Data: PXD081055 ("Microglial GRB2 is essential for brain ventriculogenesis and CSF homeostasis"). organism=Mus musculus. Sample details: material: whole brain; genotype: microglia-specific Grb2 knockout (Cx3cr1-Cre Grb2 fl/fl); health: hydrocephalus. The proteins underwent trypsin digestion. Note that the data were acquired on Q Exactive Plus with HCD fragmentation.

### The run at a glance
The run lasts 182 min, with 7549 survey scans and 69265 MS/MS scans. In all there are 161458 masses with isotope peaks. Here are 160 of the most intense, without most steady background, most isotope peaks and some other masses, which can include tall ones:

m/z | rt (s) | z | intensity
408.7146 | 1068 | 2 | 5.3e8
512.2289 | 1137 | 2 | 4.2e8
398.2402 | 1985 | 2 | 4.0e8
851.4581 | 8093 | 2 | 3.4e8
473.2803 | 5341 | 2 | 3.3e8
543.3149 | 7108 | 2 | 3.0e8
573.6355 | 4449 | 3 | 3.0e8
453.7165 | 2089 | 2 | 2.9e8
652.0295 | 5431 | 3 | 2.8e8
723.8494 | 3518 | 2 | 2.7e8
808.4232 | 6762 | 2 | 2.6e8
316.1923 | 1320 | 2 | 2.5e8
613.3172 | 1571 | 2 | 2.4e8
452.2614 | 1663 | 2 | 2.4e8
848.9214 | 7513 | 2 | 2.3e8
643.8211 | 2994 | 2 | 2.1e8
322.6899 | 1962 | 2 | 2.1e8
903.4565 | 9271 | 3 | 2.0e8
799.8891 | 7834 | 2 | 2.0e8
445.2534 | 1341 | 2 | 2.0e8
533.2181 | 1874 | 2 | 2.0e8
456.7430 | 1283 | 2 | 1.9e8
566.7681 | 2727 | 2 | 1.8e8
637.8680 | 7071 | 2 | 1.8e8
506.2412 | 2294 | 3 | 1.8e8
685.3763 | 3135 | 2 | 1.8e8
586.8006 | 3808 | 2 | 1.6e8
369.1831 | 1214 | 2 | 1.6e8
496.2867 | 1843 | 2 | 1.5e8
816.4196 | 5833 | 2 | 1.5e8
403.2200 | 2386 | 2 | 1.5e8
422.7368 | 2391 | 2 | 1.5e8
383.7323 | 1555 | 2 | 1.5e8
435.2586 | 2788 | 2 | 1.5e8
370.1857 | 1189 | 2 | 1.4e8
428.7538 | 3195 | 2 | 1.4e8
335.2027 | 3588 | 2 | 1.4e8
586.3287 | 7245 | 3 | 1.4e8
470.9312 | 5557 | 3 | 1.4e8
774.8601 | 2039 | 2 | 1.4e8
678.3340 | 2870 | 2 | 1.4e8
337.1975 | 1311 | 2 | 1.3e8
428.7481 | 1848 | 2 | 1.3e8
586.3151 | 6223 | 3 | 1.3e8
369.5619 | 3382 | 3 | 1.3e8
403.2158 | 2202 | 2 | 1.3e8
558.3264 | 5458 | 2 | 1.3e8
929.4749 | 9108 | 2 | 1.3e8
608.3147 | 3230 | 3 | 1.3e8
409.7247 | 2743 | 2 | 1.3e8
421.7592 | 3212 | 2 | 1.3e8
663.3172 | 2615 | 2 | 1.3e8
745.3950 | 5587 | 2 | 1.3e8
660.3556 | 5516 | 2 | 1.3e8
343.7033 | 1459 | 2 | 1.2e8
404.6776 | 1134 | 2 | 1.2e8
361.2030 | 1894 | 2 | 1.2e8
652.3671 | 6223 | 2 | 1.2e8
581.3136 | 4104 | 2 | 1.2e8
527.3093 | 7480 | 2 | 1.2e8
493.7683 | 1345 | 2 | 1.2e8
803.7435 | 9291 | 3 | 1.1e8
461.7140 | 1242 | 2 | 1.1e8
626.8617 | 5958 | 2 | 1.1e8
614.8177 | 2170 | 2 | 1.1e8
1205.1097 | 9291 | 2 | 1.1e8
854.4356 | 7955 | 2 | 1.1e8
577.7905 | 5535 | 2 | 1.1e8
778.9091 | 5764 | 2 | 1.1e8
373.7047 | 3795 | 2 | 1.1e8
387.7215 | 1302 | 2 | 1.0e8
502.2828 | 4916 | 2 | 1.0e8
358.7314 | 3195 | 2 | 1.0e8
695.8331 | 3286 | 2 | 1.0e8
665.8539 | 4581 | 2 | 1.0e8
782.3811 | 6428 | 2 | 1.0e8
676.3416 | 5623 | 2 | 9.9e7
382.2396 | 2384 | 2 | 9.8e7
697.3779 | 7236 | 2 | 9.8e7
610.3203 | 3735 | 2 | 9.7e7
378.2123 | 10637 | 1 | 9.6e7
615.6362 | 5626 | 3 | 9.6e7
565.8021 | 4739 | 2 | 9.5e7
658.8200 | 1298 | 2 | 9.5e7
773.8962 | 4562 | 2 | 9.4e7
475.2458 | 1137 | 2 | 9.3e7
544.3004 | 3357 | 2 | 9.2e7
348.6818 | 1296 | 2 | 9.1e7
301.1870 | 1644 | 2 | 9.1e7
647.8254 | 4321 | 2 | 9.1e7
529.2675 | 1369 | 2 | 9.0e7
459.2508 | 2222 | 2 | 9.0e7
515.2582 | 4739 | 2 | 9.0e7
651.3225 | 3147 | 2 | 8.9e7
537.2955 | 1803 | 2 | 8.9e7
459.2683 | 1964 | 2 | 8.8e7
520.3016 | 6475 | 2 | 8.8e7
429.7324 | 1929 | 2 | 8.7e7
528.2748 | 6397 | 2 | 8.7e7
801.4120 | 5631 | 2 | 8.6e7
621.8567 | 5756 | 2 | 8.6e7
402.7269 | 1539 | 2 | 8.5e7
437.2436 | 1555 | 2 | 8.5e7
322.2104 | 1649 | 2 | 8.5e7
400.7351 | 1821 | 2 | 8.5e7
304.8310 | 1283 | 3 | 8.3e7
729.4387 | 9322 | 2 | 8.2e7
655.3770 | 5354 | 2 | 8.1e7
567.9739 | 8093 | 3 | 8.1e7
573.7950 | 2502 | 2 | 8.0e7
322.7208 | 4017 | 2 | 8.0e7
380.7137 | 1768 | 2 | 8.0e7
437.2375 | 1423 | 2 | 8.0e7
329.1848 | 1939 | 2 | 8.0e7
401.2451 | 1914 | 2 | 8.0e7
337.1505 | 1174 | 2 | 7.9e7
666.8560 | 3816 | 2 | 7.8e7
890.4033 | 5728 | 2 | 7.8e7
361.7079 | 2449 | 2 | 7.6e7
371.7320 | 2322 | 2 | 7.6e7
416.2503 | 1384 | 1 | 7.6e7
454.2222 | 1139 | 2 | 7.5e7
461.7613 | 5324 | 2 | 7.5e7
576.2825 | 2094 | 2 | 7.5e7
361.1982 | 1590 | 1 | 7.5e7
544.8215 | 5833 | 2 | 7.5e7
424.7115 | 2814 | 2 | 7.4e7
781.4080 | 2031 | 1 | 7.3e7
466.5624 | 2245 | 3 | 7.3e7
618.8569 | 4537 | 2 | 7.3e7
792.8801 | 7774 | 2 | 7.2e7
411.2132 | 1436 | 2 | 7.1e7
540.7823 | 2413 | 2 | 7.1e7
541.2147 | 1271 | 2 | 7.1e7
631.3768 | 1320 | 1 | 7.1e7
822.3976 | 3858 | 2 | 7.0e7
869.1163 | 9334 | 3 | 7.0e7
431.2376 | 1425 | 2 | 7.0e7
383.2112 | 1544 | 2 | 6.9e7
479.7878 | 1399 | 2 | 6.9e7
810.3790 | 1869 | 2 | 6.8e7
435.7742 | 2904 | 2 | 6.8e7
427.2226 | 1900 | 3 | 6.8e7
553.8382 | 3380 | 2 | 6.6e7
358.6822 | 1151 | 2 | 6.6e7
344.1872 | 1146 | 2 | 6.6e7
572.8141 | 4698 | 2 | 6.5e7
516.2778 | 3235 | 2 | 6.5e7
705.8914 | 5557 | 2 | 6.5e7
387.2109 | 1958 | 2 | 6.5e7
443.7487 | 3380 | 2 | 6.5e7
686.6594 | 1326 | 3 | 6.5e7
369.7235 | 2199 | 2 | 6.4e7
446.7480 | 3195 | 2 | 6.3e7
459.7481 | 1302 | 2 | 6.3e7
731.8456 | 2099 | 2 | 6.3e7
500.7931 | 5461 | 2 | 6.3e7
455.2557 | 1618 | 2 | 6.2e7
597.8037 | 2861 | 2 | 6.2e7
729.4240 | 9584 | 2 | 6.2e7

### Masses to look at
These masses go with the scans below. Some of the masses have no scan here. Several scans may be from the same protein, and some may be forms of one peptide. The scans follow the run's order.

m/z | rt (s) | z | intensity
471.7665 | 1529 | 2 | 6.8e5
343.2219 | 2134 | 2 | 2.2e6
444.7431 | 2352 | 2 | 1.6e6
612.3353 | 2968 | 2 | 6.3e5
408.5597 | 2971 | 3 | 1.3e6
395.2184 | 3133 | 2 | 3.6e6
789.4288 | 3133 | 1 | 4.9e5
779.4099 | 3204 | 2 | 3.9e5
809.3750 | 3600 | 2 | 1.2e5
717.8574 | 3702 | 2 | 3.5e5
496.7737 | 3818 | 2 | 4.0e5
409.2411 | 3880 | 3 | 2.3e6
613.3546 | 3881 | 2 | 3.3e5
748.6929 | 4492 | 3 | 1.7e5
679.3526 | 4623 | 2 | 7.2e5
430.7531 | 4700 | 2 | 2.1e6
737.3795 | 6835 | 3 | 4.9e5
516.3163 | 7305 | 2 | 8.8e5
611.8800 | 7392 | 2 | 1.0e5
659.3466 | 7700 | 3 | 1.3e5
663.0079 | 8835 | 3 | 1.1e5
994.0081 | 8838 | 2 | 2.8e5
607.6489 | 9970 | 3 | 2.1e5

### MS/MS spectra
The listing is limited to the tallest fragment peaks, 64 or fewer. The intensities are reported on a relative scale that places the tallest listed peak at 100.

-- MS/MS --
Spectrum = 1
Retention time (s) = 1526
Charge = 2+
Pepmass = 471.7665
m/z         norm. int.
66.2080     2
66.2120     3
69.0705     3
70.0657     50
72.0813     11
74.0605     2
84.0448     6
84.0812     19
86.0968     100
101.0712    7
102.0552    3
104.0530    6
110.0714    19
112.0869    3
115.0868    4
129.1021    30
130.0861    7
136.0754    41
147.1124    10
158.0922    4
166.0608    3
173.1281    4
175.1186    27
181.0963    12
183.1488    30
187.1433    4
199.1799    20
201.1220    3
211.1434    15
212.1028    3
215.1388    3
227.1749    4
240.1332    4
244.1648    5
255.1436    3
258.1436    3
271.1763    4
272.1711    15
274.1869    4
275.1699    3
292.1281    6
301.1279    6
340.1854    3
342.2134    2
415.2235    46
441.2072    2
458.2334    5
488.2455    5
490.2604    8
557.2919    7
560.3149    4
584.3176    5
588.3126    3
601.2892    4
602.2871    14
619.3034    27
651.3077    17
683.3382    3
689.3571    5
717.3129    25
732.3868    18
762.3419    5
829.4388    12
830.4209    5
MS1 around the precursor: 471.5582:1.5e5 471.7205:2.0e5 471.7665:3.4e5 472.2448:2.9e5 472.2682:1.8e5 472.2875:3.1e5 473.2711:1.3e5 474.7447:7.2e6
Call: IPIESQQK (99%)
Source protein: APC membrane recruitment protein 2 (Amer2, Q8CCJ4)
Matched peaks: 70.0657 Imm-P; 84.0448 Imm-E-H2O; 84.0812 Imm-K-NH3; 86.0968 Imm-L/I; 101.0712 Imm-Q; 102.0552 Imm-E; 129.1021 y1-H2O; 130.0861 y1-NH3; 147.1124 y1; 183.1488 a2; 211.1434 b2; 258.1436 y2-NH3; 275.1699 y2; 340.1854 int PIE; 415.2235 y7^2; 490.2604 y4; 601.2892 y5-H2O; 619.3034 y5; 683.3382 int PIESQQ; 732.3868 y6; 829.4388 y7

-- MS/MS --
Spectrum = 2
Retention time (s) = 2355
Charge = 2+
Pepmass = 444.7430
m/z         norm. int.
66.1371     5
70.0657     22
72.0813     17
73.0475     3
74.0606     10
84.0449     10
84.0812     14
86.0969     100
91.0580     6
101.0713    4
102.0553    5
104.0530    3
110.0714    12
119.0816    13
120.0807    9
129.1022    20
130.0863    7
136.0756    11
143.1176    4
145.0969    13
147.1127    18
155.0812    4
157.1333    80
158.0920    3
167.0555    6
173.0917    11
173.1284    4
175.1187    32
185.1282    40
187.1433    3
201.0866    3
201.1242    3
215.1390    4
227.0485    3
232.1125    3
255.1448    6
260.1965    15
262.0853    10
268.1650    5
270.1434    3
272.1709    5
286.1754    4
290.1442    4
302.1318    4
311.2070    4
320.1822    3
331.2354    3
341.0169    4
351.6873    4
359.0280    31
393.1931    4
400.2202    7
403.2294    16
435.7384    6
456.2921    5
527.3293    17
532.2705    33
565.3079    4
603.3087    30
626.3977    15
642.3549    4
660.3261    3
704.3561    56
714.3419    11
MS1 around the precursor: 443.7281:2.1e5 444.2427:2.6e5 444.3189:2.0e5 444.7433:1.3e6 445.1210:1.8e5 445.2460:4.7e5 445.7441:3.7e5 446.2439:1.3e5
Call: ALTAEIDR (99%)
Source protein: Arginine--tRNA ligase, cytoplasmic (Rars1, Q9D0I9)
Matched peaks: 74.0606 Imm-T; 84.0449 Imm-E-H2O; 86.0969 Imm-L/I; 102.0553 Imm-E; 145.0969 int TA-CO; 155.0812 int TA-H2O; 157.1333 a2; 158.0920 y1-NH3; 173.0917 int TA; 175.1187 y1; 185.1282 b2; 187.1433 int LT-CO; 201.0866 int AE; 215.1390 int LT; 268.1650 b3-H2O; 286.1754 b3; 290.1442 y2; 302.1318 int TAE; 400.2202 y7-H2O^2; 403.2294 y3; 435.7384 precursor-H2O^2; 532.2705 y4; 603.3087 y5; 704.3561 y6

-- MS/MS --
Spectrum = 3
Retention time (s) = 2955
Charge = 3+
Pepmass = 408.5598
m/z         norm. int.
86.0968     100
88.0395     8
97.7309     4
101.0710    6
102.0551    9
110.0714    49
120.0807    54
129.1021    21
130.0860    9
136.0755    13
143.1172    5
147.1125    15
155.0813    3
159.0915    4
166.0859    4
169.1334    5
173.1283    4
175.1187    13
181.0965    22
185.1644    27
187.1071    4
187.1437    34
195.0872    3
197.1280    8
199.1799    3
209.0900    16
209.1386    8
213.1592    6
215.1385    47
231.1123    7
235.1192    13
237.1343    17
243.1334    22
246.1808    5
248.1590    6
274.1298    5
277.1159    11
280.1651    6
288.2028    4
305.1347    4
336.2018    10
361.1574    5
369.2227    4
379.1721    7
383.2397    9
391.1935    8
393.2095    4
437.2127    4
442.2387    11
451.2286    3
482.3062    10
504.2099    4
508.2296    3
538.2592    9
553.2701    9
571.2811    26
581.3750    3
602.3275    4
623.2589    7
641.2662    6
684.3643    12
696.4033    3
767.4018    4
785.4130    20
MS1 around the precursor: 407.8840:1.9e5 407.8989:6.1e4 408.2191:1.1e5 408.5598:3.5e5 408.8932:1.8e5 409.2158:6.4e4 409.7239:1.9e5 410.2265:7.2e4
Call: EPVITLEGHTK (99%)
Source protein: Coronin-1A (Coro1a, O89053)
Matched peaks: 86.0968 Imm-L/I; 102.0551 a1; 110.0714 Imm-H; 129.1021 y1-H2O; 130.0860 y1-NH3; 147.1125 y1; 209.0900 b2-H2O; 248.1590 y2; 393.2095 y7^2; 437.2127 int LEGH; 442.2387 y4; 553.2701 y5-H2O; 571.2811 y5; 684.3643 y6; 767.4018 y7-H2O; 785.4130 y7
Apparently also in the isolation window: HPGSFDVVHVK/3 at m/z 407.88, with 235.1192 b2; 246.1808 y2; 379.1721 b4; 383.2397 y3; 482.3062 y4; 581.3750 y5; 641.2662 b6; 696.4033 y6

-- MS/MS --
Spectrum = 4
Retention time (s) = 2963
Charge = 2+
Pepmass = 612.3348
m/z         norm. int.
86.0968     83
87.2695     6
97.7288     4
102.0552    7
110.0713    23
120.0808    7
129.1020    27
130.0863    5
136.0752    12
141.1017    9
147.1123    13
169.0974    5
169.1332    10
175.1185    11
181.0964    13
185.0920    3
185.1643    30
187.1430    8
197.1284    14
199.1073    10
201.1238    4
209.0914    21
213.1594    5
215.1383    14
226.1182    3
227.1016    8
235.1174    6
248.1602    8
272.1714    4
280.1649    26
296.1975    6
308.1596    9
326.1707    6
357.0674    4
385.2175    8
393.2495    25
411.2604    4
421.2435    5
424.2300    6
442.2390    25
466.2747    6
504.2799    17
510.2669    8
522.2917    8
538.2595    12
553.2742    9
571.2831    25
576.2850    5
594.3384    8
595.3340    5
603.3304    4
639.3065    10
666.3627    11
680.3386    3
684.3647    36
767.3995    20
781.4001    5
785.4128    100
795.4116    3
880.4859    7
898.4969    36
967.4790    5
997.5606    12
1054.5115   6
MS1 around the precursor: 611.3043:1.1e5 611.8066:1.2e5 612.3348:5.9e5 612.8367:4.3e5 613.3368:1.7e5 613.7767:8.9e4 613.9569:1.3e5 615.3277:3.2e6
Same neutral mass as scan 3, at another charge and at about the same time. The peaks in common include that scan's y1, y2, y4, y5, y6 and y7.
Call: EPVITLEGHTK (99%)
Source protein: Coronin-1A (Coro1a, O89053)
Matched peaks: 86.0968 Imm-L/I; 102.0552 a1; 110.0713 Imm-H; 129.1020 y1-H2O; 130.0863 y1-NH3; 147.1123 y1; 169.1332 int PV-CO; 185.1643 int VI-CO; 187.1430 int IT-CO; 197.1284 int PV; 199.1073 a2; 209.0914 b2-H2O; 213.1594 int VI; 215.1383 int IT; 227.1016 b2; 248.1602 y2; 308.1596 b3-H2O; 326.1707 b3; 385.2175 y3; 411.2604 int PVIT; 421.2435 b4-H2O; 424.2300 y4-H2O; 442.2390 y4; 522.2917 b5-H2O; 553.2742 y5-H2O; 571.2831 y5; 603.3304 precursor-H2O^2; 684.3647 y6; 767.3995 y7-H2O; 785.4128 y7; 880.4859 y8-H2O; 898.4969 y8; 997.5606 y9

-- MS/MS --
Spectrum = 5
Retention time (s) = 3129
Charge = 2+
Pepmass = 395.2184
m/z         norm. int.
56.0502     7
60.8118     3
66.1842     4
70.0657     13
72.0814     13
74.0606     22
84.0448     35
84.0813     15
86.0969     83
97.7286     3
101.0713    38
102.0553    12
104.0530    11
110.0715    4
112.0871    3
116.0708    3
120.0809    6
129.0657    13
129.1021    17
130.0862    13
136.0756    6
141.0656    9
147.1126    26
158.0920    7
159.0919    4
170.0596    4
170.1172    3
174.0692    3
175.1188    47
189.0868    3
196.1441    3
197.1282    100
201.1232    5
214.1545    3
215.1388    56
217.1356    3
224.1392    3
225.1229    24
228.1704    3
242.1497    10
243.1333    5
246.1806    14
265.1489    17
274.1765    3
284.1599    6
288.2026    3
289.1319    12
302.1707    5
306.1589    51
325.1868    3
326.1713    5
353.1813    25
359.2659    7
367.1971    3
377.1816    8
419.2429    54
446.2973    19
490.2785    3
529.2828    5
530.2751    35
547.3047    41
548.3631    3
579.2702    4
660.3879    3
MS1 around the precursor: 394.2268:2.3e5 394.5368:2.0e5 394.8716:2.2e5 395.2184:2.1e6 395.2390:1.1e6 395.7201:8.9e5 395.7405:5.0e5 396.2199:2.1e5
Call: ELGAMLR (99%)
Source protein: Atypical kinase COQ8B, mitochondrial (Coq8b, Q566J8)
Matched peaks: 84.0448 Imm-E-H2O; 86.0969 Imm-L/I; 101.0713 int GA-CO; 102.0553 a1; 104.0530 Imm-M; 112.0871 Imm-R-NH3; 129.0657 int GA; 158.0920 y1-NH3; 175.1188 y1; 215.1388 a2; 225.1229 b2-H2O; 242.1497 int LGA; 243.1333 b2; 288.2026 y2; 353.1813 b4-H2O; 419.2429 y3; 490.2785 y4; 530.2751 y5-NH3; 547.3047 y5; 660.3879 y6

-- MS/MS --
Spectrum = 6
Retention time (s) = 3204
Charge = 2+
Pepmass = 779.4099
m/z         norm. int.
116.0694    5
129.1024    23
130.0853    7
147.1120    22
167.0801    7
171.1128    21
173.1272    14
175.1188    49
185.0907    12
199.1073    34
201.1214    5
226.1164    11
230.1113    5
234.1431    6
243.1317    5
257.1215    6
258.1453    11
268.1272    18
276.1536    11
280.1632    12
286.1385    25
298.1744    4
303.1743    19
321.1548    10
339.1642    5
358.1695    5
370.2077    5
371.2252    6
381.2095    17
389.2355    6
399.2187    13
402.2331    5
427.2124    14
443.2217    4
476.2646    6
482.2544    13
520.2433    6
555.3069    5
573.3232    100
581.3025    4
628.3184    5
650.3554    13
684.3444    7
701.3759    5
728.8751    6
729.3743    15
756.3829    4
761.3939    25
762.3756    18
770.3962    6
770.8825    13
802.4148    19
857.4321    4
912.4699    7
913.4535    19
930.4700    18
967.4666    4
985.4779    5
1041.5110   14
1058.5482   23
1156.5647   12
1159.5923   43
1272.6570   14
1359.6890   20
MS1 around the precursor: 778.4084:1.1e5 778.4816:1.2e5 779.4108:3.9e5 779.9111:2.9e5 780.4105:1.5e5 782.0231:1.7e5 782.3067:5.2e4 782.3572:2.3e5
Call: TPSLTQQTQPSLEK (99%)
Source protein: Serine/threonine-protein kinase WNK2 (Wnk2, Q3UH66)
Matched peaks: 129.1024 y1-H2O; 130.0853 y1-NH3; 147.1120 y1; 167.0801 int PS-H2O; 171.1128 a2; 173.1272 int SL-CO; 185.0907 int PS; 199.1073 b2; 201.1214 int SL; 226.1164 int QP; 230.1113 int TQ; 243.1317 int LE; 257.1215 int QQ; 258.1453 a3; 268.1272 b3-H2O; 276.1536 y2; 280.1632 int PSL-H2O; 286.1385 b3; 298.1744 int PSL; 358.1695 int TQQ; 371.2252 y3-H2O; 381.2095 b4-H2O; 389.2355 y3; 399.2187 b4; 427.2124 int PSLE; 476.2646 y4; 482.2544 b5-H2O; 555.3069 y5-H2O; 573.3232 y5; 628.3184 b6; 684.3444 y6-NH3; 701.3759 y6; 728.8751 y13^2; 756.3829 b7; 770.3962 precursor-H2O^2; 770.8825 precursor-NH3^2; 802.4148 y7; 857.4321 b8; 912.4699 y8-H2O; 913.4535 y8-NH3; 930.4700 y8; 967.4666 b9-H2O; 985.4779 b9; 1041.5110 y9-NH3; 1058.5482 y9; 1159.5923 y10; 1272.6570 y11; 1359.6890 y12

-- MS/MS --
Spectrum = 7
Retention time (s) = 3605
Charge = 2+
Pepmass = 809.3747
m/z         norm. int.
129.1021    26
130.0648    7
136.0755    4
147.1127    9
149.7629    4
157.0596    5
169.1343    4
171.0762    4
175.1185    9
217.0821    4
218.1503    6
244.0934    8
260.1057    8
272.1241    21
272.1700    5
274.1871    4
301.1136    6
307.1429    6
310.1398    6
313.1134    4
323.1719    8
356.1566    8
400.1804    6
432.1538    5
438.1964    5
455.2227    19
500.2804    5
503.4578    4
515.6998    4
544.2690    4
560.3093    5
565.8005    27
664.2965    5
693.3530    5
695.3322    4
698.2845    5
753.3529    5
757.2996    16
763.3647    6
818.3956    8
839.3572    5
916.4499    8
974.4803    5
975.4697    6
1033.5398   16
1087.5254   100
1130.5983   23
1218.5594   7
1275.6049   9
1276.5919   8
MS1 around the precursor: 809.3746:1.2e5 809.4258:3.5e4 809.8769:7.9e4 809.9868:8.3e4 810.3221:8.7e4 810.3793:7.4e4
Call: VGDAGMP[Oxidation]GVEENDLAK (95%)
Source protein: Protein GOLM2 (Golm2, Q6P2L7)
Matched peaks: 129.1021 a2; 147.1127 y1; 171.0762 int P[Oxidation]G; 218.1503 y2; 244.0934 int EN; 260.1057 int AGM; 272.1241 b3; 301.1136 int GDAG; 400.1804 b5; 544.2690 y10^2; 560.3093 y5; 818.3956 y7; 974.4803 y9; 1087.5254 y10; 1218.5594 y11; 1275.6049 y12

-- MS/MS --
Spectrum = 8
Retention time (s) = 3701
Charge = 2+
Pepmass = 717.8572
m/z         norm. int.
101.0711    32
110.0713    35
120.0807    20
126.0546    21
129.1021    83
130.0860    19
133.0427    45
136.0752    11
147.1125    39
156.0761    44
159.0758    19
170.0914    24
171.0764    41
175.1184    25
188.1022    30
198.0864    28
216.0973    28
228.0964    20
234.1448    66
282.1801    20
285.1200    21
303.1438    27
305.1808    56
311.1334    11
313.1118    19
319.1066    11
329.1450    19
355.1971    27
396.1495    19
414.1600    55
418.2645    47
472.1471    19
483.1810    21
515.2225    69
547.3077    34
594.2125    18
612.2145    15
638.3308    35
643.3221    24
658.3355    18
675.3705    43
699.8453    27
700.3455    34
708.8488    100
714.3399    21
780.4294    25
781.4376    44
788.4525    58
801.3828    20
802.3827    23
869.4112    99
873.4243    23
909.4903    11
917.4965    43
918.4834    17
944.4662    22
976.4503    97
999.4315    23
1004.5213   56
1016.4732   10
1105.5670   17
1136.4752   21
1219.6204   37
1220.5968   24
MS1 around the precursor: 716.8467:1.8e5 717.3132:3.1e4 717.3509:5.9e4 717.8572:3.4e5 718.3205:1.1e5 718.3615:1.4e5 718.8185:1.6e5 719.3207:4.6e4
Call: QSGGTSEIQELASK (99%)
Source protein: Purine-rich element-binding protein gamma (Purg, Q8R4E6)
Matched peaks: 101.0711 a1; 129.1021 y1-H2O; 130.0860 y1-NH3; 147.1125 y1; 159.0758 int GT; 188.1022 a2; 198.0864 b2-H2O; 216.0973 b2; 234.1448 y2; 305.1808 y3; 313.1118 b4-NH3; 414.1600 b5-NH3; 418.2645 y4; 547.3077 y5; 658.3355 y6-NH3; 675.3705 y6; 708.8488 precursor-H2O^2; 788.4525 y7; 917.4965 y8; 999.4315 b10-H2O; 1004.5213 y9; 1105.5670 y10; 1219.6204 y12

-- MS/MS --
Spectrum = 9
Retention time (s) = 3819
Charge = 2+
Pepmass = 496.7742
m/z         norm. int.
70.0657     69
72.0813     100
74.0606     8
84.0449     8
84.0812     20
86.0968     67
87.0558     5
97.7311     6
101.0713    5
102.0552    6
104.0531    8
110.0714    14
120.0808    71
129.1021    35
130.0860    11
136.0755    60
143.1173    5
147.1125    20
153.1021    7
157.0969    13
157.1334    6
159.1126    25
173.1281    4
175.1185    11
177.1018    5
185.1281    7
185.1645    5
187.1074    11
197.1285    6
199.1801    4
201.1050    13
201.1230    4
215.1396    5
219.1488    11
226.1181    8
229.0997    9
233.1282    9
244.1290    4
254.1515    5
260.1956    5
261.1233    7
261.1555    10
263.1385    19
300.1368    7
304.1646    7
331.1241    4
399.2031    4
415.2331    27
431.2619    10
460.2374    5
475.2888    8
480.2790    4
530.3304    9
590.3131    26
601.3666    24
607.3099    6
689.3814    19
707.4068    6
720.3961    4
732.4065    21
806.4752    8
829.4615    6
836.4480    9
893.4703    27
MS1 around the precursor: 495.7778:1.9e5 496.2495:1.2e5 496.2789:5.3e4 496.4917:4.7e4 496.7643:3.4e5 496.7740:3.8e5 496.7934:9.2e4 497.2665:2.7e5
Call: VGFVDNTIK (99%)
Source protein: Serine/threonine-protein kinase WNK2 (Wnk2, Q3UH66)
Matched peaks: 72.0813 Imm-V; 74.0606 Imm-T; 84.0812 Imm-K-NH3; 86.0968 Imm-L/I; 87.0558 Imm-N; 120.0808 Imm-F; 129.1021 a2; 130.0860 y1-NH3; 147.1125 y1; 157.0969 b2; 197.1285 int TI-H2O; 215.1396 int TI; 260.1956 y2; 304.1646 b3; 331.1241 int DNT; 475.2888 y4; 590.3131 y5; 689.3814 y6; 836.4480 y7; 893.4703 y8
Apparently also in the isolation window: YPMAVGLNK/2 at m/z 496.76, with 261.1233 b2; 261.1555 y2; 431.2619 y4; 530.3304 y5; 601.3666 y6; 732.4065 y7; 829.4615 y8

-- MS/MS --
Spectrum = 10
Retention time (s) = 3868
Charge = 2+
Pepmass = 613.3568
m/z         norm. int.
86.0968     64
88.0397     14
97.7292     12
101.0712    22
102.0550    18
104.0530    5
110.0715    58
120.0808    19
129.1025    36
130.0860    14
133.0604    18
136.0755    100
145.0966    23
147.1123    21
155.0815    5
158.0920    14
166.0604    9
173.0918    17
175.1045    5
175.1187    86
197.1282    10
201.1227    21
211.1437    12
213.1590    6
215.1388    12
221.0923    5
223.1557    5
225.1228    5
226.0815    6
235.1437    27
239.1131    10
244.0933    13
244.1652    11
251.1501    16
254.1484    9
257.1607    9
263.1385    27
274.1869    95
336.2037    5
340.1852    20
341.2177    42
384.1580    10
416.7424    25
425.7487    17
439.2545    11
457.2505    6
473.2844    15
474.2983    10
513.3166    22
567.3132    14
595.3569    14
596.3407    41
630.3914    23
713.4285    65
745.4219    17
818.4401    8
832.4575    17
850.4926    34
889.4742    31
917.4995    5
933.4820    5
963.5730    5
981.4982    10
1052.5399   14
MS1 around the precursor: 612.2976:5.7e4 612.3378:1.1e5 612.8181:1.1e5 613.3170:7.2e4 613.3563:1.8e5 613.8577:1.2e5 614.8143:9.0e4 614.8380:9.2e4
Call: YVIHTVGPIAR (98%)
Source protein: ADP-ribose glycohydrolase MACROD2 (Macrod2, Q3UYG8)
Matched peaks: 86.0968 Imm-L/I; 110.0715 Imm-H; 136.0755 Imm-Y; 155.0815 int GP; 158.0920 y1-NH3; 175.1187 y1; 201.1227 int TV; 211.1437 int PI; 213.1590 int VI; 223.1557 int IH-CO; 235.1437 a2; 239.1131 int HT; 251.1501 int IH; 254.1484 int VGP; 257.1607 y5^2; 263.1385 b2; 416.7424 y8-H2O^2; 425.7487 y8^2; 473.2844 y9-H2O^2; 513.3166 y5; 595.3569 y6-NH3; 713.4285 y7; 850.4926 y8; 963.5730 y9

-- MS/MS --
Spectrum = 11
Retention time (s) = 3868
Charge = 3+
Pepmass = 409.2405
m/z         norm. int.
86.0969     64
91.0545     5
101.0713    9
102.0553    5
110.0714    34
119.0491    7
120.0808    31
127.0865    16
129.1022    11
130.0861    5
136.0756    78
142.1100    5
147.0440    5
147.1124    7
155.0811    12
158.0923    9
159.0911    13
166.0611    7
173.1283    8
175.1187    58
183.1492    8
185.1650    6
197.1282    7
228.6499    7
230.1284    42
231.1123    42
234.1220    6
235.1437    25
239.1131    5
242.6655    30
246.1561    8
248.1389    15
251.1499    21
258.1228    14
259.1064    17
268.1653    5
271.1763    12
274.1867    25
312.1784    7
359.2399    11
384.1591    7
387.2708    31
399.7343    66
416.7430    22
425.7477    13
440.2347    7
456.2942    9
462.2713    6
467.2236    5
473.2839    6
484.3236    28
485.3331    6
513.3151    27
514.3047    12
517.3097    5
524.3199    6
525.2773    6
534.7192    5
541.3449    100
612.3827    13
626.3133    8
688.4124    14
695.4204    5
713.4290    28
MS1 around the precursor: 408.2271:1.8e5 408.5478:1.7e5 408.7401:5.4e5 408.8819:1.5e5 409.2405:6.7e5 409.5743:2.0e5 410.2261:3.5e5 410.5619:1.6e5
Same neutral mass as scan 10, at another charge and at about the same time. The peaks in common include that scan's y1, y5, y7 and y8^2.
Call: YVIHTVGPIAR (99%)
Source protein: ADP-ribose glycohydrolase MACROD2 (Macrod2, Q3UYG8)
Matched peaks: 86.0969 Imm-L/I; 110.0714 Imm-H; 136.0756 Imm-Y; 158.0923 y1-NH3; 175.1187 y1; 228.6499 y4^2; 235.1437 a2; 246.1561 y2; 248.1389 b4-H2O^2; 268.1653 int GPI; 359.2399 y3; 416.7430 y8-H2O^2; 425.7477 y8^2; 456.2942 y4; 473.2839 y9-H2O^2; 513.3151 y5; 612.3827 y6; 695.4204 y7-H2O; 713.4290 y7

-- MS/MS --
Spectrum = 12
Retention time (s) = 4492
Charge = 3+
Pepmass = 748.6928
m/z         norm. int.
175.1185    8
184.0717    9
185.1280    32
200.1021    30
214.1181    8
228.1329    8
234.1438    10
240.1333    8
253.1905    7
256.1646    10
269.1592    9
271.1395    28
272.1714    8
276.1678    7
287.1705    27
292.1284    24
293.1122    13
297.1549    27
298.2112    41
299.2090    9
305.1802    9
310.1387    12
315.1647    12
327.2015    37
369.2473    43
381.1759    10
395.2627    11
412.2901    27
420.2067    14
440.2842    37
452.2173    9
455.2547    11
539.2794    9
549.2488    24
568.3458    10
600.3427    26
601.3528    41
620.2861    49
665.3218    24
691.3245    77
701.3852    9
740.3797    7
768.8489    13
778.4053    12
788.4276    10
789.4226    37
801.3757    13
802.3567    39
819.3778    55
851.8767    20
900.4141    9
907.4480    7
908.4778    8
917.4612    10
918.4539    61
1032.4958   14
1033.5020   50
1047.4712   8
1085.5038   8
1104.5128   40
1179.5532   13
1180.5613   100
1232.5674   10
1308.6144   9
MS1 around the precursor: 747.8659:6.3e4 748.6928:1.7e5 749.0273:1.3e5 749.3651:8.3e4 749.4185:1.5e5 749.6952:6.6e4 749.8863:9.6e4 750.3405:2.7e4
Call: EEKPGAALESGAGEVQAAEDASK (99%)
Source protein: APC membrane recruitment protein 2 (Amer2, Q8CCJ4)
Matched peaks: 185.1280 int AL; 200.1021 int QA; 228.1329 int VQ; 234.1438 y2; 256.1646 int AAL; 271.1395 int QAA; 287.1705 y3-H2O; 297.1549 int PGAA; 305.1802 y3; 420.2067 y4; 539.2794 int PGAALE; 549.2488 y5; 620.2861 y6; 665.3218 b7-H2O; 691.3245 y7; 778.4053 b8-H2O; 801.3757 y8-H2O; 802.3567 y8-NH3; 819.3778 y8; 907.4480 b9-H2O; 918.4539 y9; 1104.5128 y11; 1179.5532 b13-H2O; 1232.5674 y13

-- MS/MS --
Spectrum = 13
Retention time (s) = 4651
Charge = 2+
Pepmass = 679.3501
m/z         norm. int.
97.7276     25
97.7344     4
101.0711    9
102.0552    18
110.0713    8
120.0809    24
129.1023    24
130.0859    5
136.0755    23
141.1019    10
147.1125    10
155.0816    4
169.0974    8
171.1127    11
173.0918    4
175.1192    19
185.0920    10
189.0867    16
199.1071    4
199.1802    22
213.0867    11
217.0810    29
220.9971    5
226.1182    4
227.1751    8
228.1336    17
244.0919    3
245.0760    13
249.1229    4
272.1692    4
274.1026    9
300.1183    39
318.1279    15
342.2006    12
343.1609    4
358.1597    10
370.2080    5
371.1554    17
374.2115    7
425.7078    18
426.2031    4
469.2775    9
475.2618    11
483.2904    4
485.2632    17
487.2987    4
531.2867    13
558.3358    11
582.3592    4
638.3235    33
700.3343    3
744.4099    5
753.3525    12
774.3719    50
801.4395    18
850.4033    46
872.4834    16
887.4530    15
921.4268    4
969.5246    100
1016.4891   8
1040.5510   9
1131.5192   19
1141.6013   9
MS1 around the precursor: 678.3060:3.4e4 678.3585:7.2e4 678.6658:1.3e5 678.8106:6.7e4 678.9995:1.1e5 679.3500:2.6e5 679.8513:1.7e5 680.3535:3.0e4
Call: SETAPAGWALAQR (99%)
Source protein: Serine/threonine-protein kinase WNK2 (Wnk2, Q3UH66)
Matched peaks: 101.0711 Imm-Q; 102.0552 Imm-E; 175.1192 y1; 189.0867 a2; 217.0810 b2; 226.1182 int PAG; 300.1183 b3-H2O; 318.1279 b3; 371.1554 b4-H2O; 374.2115 y3; 485.2632 y9^2; 487.2987 y4; 558.3358 y5; 744.4099 y6; 801.4395 y7; 872.4834 y8; 969.5246 y9; 1040.5510 y10; 1141.6013 y11
Apparently also in the isolation window: VAVQAISADEEAPDYGSGVR/3 at m/z 678.67, with 171.1127 b2; 469.2775 b5; 475.2618 y5; 582.3592 b6; 638.3235 y6; 753.3525 y7; 850.4033 y8

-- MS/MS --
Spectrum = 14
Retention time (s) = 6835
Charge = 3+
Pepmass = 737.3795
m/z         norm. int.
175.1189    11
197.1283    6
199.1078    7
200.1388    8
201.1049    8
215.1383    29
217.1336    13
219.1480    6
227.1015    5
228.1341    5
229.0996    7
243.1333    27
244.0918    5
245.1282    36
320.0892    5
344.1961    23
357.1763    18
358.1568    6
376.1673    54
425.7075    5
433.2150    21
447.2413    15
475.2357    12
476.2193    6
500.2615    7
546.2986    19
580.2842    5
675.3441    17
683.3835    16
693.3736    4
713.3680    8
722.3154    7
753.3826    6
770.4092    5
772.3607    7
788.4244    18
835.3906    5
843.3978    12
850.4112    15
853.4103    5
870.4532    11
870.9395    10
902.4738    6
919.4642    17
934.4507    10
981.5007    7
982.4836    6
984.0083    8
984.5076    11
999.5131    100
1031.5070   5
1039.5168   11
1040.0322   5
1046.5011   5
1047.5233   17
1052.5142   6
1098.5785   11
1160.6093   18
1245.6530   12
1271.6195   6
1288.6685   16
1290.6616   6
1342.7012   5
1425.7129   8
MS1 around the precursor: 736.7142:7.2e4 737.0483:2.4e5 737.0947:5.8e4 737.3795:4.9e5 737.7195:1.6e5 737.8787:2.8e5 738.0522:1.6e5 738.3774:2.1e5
Call: IENISN[Deamidated]LHQLQMLELGSNR (80%); else IEN[Deamidated]ISNLHQLQMLELGSNR (10%); else IENISNLHQLQMLELGSNR with an M+1 precursor (5%)
Source protein: Protein phosphatase 1 regulatory subunit 7 (Ppp1r7, Q3UM45)
Matched peaks for the leading candidate: 175.1189 y1; 215.1383 a2; 243.1333 b2; 357.1763 b3; 433.2150 y4; 546.2986 y5; 675.3441 y6; 713.3680 y12^2; 770.4092 y7-H2O; 788.4244 y7; 870.9395 y15^2; 919.4642 y8; 984.5076 y17^2; 1047.5233 y9; 1160.6093 y10; 1288.6685 y11; 1425.7129 y12

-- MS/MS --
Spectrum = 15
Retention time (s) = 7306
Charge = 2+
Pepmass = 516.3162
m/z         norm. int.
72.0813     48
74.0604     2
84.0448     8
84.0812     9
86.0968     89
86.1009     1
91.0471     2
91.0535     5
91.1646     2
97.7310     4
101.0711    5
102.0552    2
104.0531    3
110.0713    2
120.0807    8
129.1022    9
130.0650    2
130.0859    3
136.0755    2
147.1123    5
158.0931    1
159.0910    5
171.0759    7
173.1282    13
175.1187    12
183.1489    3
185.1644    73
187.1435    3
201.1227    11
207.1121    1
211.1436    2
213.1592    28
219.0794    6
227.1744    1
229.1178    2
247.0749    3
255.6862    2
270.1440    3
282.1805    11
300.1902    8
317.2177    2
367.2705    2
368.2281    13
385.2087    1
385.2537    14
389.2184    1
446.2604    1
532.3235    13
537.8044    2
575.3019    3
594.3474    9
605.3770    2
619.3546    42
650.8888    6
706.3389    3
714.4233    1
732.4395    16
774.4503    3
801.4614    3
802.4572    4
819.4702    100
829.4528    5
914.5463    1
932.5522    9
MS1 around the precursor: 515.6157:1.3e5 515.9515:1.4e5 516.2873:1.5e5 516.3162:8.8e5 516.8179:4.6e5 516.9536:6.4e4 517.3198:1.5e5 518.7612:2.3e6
Call: VLSLSFPIR (99%)
Source protein: Glutamate dehydrogenase 1, mitochondrial (Glud1, P26443)
Matched peaks: 72.0813 Imm-V; 86.0968 Imm-L/I; 120.0807 Imm-F; 158.0931 y1-NH3; 173.1282 int LS-CO; 175.1187 y1; 183.1489 int PI-CO; 185.1644 a2; 201.1227 int LS; 211.1436 int PI; 213.1592 b2; 282.1805 b3-H2O; 300.1902 b3; 368.2281 y3-NH3; 385.2537 y3; 532.3235 y4; 619.3546 y5; 714.4233 y6-H2O; 732.4395 y6; 801.4614 y7-H2O; 819.4702 y7; 914.5463 y8-H2O; 932.5522 y8

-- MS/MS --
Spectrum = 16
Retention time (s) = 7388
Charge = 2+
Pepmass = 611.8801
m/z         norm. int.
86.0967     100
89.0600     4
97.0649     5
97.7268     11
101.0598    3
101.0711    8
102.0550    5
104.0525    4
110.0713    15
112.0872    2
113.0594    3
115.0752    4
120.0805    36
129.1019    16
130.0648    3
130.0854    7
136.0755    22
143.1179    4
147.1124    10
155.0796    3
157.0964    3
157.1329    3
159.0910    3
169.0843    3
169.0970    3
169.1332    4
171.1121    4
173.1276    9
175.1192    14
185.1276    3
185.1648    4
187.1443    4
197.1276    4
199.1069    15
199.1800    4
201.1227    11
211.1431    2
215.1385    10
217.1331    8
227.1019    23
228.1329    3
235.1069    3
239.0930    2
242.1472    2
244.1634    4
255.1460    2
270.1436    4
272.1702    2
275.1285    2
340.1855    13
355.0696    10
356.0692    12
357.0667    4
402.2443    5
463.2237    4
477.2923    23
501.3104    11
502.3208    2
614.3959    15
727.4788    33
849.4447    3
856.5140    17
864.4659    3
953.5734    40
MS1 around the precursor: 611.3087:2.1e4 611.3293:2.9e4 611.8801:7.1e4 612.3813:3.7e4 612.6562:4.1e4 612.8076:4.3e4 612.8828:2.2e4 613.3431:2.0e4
Call: VGIPELIVQVR (99%)
Source protein: Anoctamin-8 (Ano8, Q6PB70)
Matched peaks: 86.0967 Imm-L/I; 101.0711 Imm-Q; 102.0550 Imm-E; 112.0872 Imm-R-NH3; 129.1019 a2; 143.1179 int GI-CO; 157.0964 b2; 171.1121 int GI; 175.1192 y1; 199.1069 int PE-CO; 211.1431 int IP; 227.1019 int PE; 228.1329 int VQ; 340.1855 int IPE; 402.2443 y3; 477.2923 y8^2; 501.3104 y4; 614.3959 y5; 727.4788 y6; 856.5140 y7; 953.5734 y8

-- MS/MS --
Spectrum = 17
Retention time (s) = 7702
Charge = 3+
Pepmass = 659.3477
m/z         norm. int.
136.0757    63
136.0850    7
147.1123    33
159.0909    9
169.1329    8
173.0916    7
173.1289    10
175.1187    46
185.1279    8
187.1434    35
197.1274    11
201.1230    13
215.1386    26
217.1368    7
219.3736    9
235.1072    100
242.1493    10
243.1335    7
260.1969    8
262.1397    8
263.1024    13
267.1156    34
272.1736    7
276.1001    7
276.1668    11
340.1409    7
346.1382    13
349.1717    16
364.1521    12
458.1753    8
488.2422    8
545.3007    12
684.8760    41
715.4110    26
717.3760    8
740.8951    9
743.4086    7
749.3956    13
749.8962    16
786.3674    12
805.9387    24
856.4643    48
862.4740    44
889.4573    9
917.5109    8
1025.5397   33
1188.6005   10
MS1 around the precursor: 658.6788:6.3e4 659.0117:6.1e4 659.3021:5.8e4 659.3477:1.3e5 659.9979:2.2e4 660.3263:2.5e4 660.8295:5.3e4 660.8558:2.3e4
Call: DFTLEPLRGDLPSALSDK with an M+2 precursor (90%)
Source protein: Serine/threonine-protein kinase WNK2 (Wnk2, Q3UH66)
Matched peaks: 147.1123 y1; 235.1072 a2; 262.1397 y2; 263.1024 b2; 346.1382 b3-H2O; 349.1717 y3; 364.1521 b3; 684.8760 y13^2; 717.3760 y7; 749.3956 y14^2; 749.8962 y14^2 iso1; 805.9387 y15^2; 856.4643 y16^2

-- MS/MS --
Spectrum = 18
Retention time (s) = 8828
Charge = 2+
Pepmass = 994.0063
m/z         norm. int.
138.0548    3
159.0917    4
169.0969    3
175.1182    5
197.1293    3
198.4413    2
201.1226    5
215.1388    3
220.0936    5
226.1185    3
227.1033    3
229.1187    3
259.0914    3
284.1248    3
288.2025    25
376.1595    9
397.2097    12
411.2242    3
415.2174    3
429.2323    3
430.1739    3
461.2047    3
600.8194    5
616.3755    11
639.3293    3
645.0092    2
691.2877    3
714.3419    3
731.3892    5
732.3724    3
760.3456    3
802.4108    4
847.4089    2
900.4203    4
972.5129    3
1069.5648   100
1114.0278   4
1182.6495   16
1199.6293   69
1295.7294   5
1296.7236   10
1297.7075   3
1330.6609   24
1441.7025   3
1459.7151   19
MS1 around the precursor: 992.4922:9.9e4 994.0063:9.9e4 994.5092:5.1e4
Call: LDVSIEMPEELDISQLR (99%)
Source protein: Ubiquitin carboxyl-terminal hydrolase 5 (Usp5, P56399)
Matched peaks: 175.1182 y1; 201.1226 a2; 227.1033 int PE; 229.1187 b2; 259.0914 int EE; 288.2025 y2; 397.2097 b4-H2O; 415.2174 b4; 429.2323 int VSIE; 461.2047 int SIEM; 616.3755 y5; 639.3293 b6-H2O; 1199.6293 y10; 1330.6609 y11; 1441.7025 y12-H2O; 1459.7151 y12

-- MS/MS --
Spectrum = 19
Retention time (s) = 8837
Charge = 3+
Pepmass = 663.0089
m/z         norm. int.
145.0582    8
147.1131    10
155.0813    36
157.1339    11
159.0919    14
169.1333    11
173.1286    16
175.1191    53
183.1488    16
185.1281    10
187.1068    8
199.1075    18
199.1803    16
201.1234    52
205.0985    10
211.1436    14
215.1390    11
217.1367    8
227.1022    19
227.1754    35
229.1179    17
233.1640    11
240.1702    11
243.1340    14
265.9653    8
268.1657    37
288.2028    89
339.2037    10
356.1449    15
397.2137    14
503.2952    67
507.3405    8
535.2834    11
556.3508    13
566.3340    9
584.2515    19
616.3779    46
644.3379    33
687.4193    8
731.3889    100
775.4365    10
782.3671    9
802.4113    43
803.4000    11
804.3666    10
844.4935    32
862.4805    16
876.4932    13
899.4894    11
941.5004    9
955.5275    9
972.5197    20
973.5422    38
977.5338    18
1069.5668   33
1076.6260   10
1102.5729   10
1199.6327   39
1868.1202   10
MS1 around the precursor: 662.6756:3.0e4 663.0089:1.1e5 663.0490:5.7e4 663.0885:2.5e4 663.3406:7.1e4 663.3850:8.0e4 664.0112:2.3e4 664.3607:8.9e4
The same neutral mass as scan 18, in a different charge state and at about the same time. The peaks in common include scan 18's b2, y1, y2, y5 and y10.
Call: LDVSIEMPEELDISQLR (99%)
Source protein: Ubiquitin carboxyl-terminal hydrolase 5 (Usp5, P56399)
Matched peaks: 175.1191 y1; 201.1234 a2; 229.1179 b2; 288.2028 y2; 356.1449 int PEE; 397.2137 b4-H2O; 503.2952 y4; 616.3779 y5; 844.4935 y7; 955.5275 y8-H2O; 973.5422 y8; 1102.5729 y9; 1199.6327 y10

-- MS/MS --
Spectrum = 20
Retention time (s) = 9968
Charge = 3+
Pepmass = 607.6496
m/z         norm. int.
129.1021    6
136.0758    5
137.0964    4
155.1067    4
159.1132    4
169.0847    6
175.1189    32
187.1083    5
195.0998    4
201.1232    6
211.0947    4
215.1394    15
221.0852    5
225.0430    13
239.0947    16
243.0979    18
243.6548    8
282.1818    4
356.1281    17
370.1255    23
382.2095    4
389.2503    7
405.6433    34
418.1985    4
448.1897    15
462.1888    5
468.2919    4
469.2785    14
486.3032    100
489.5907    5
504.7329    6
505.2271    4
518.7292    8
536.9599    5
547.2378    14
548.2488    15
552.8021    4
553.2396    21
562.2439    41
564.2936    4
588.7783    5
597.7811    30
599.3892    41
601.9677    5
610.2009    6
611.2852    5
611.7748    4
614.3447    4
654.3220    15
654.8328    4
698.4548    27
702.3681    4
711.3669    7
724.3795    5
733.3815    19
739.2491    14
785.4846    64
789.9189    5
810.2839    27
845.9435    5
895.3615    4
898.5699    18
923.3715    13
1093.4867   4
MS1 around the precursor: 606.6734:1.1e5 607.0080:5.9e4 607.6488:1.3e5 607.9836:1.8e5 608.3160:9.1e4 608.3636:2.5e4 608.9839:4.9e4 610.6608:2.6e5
Call: AELS[Phospho]EEALLSVLPTIR (95%)
Source protein: Ubiquitin carboxyl-terminal hydrolase 5 (Usp5, P56399)
Matched peaks: 159.1132 int SV-CO; 175.1189 y1; 187.1083 int SV; 201.1232 int LS; 215.1394 int TI; 243.6548 y4^2; 389.2503 y3; 468.2919 y4-H2O; 469.2785 y4-NH3; 486.3032 y4; 599.3892 y5; 601.9677 precursor-NH3^3; 698.4548 y6; 739.2491 b6; 785.4846 y7; 810.2839 b7; 898.5699 y8; 923.3715 b8

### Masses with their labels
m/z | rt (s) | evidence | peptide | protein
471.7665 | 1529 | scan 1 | IPIESQQK | Amer2
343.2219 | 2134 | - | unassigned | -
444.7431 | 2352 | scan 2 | ALTAEIDR | Rars1
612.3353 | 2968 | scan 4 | EPVITLEGHTK | Coro1a
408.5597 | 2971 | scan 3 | EPVITLEGHTK | Coro1a
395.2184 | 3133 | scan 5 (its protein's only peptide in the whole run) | ELGAMLR | Coq8b (rests on one peptide)
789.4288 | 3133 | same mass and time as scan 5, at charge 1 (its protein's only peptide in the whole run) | ELGAMLR | Coq8b (rests on one peptide)
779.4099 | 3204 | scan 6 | TPSLTQQTQPSLEK | Wnk2
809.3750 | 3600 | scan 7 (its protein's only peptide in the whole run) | VGDAGMP[Oxidation]GVEENDLAK | Golm2 (rests on one peptide)
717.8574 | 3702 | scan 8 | QSGGTSEIQELASK | Purg
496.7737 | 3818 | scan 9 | VGFVDNTIK | Wnk2
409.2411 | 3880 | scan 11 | YVIHTVGPIAR | Macrod2
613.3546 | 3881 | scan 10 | YVIHTVGPIAR | Macrod2
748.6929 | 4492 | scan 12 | EEKPGAALESGAGEVQAAEDASK | Amer2
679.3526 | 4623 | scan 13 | SETAPAGWALAQR | Wnk2
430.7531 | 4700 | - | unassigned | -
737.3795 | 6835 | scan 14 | IENISN[Deamidated]LHQLQMLELGSNR (modification uncertain) | Ppp1r7
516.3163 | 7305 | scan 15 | VLSLSFPIR | Glud1
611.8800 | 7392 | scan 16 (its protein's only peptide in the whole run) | VGIPELIVQVR | Ano8 (rests on one peptide)
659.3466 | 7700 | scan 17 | DFTLEPLRGDLPSALSDK with an M+2 precursor | Wnk2
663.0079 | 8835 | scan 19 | LDVSIEMPEELDISQLR | Usp5
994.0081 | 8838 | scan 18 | LDVSIEMPEELDISQLR | Usp5
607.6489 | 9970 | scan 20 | AELS[Phospho]EEALLSVLPTIR | Usp5

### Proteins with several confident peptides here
- Scans 1 and 12: 2 peptides of APC membrane recruitment protein 2 (Amer2, Q8CCJ4). These scans cover residues 300-322 and 497-504 of its 672 residues.
- Scans 6, 9, 13 and 17: 4 peptides of Serine/threonine-protein kinase WNK2 (Wnk2, Q3UH66). These scans cover residues 1498-1506 and 1538-1582 of its 2149 residues.
- Scans 18, 19 and 20: 2 peptides of Ubiquitin carboxyl-terminal hydrolase 5 (Usp5, P56399). These scans cover residues 2-17 and 587-603 of its 858 residues.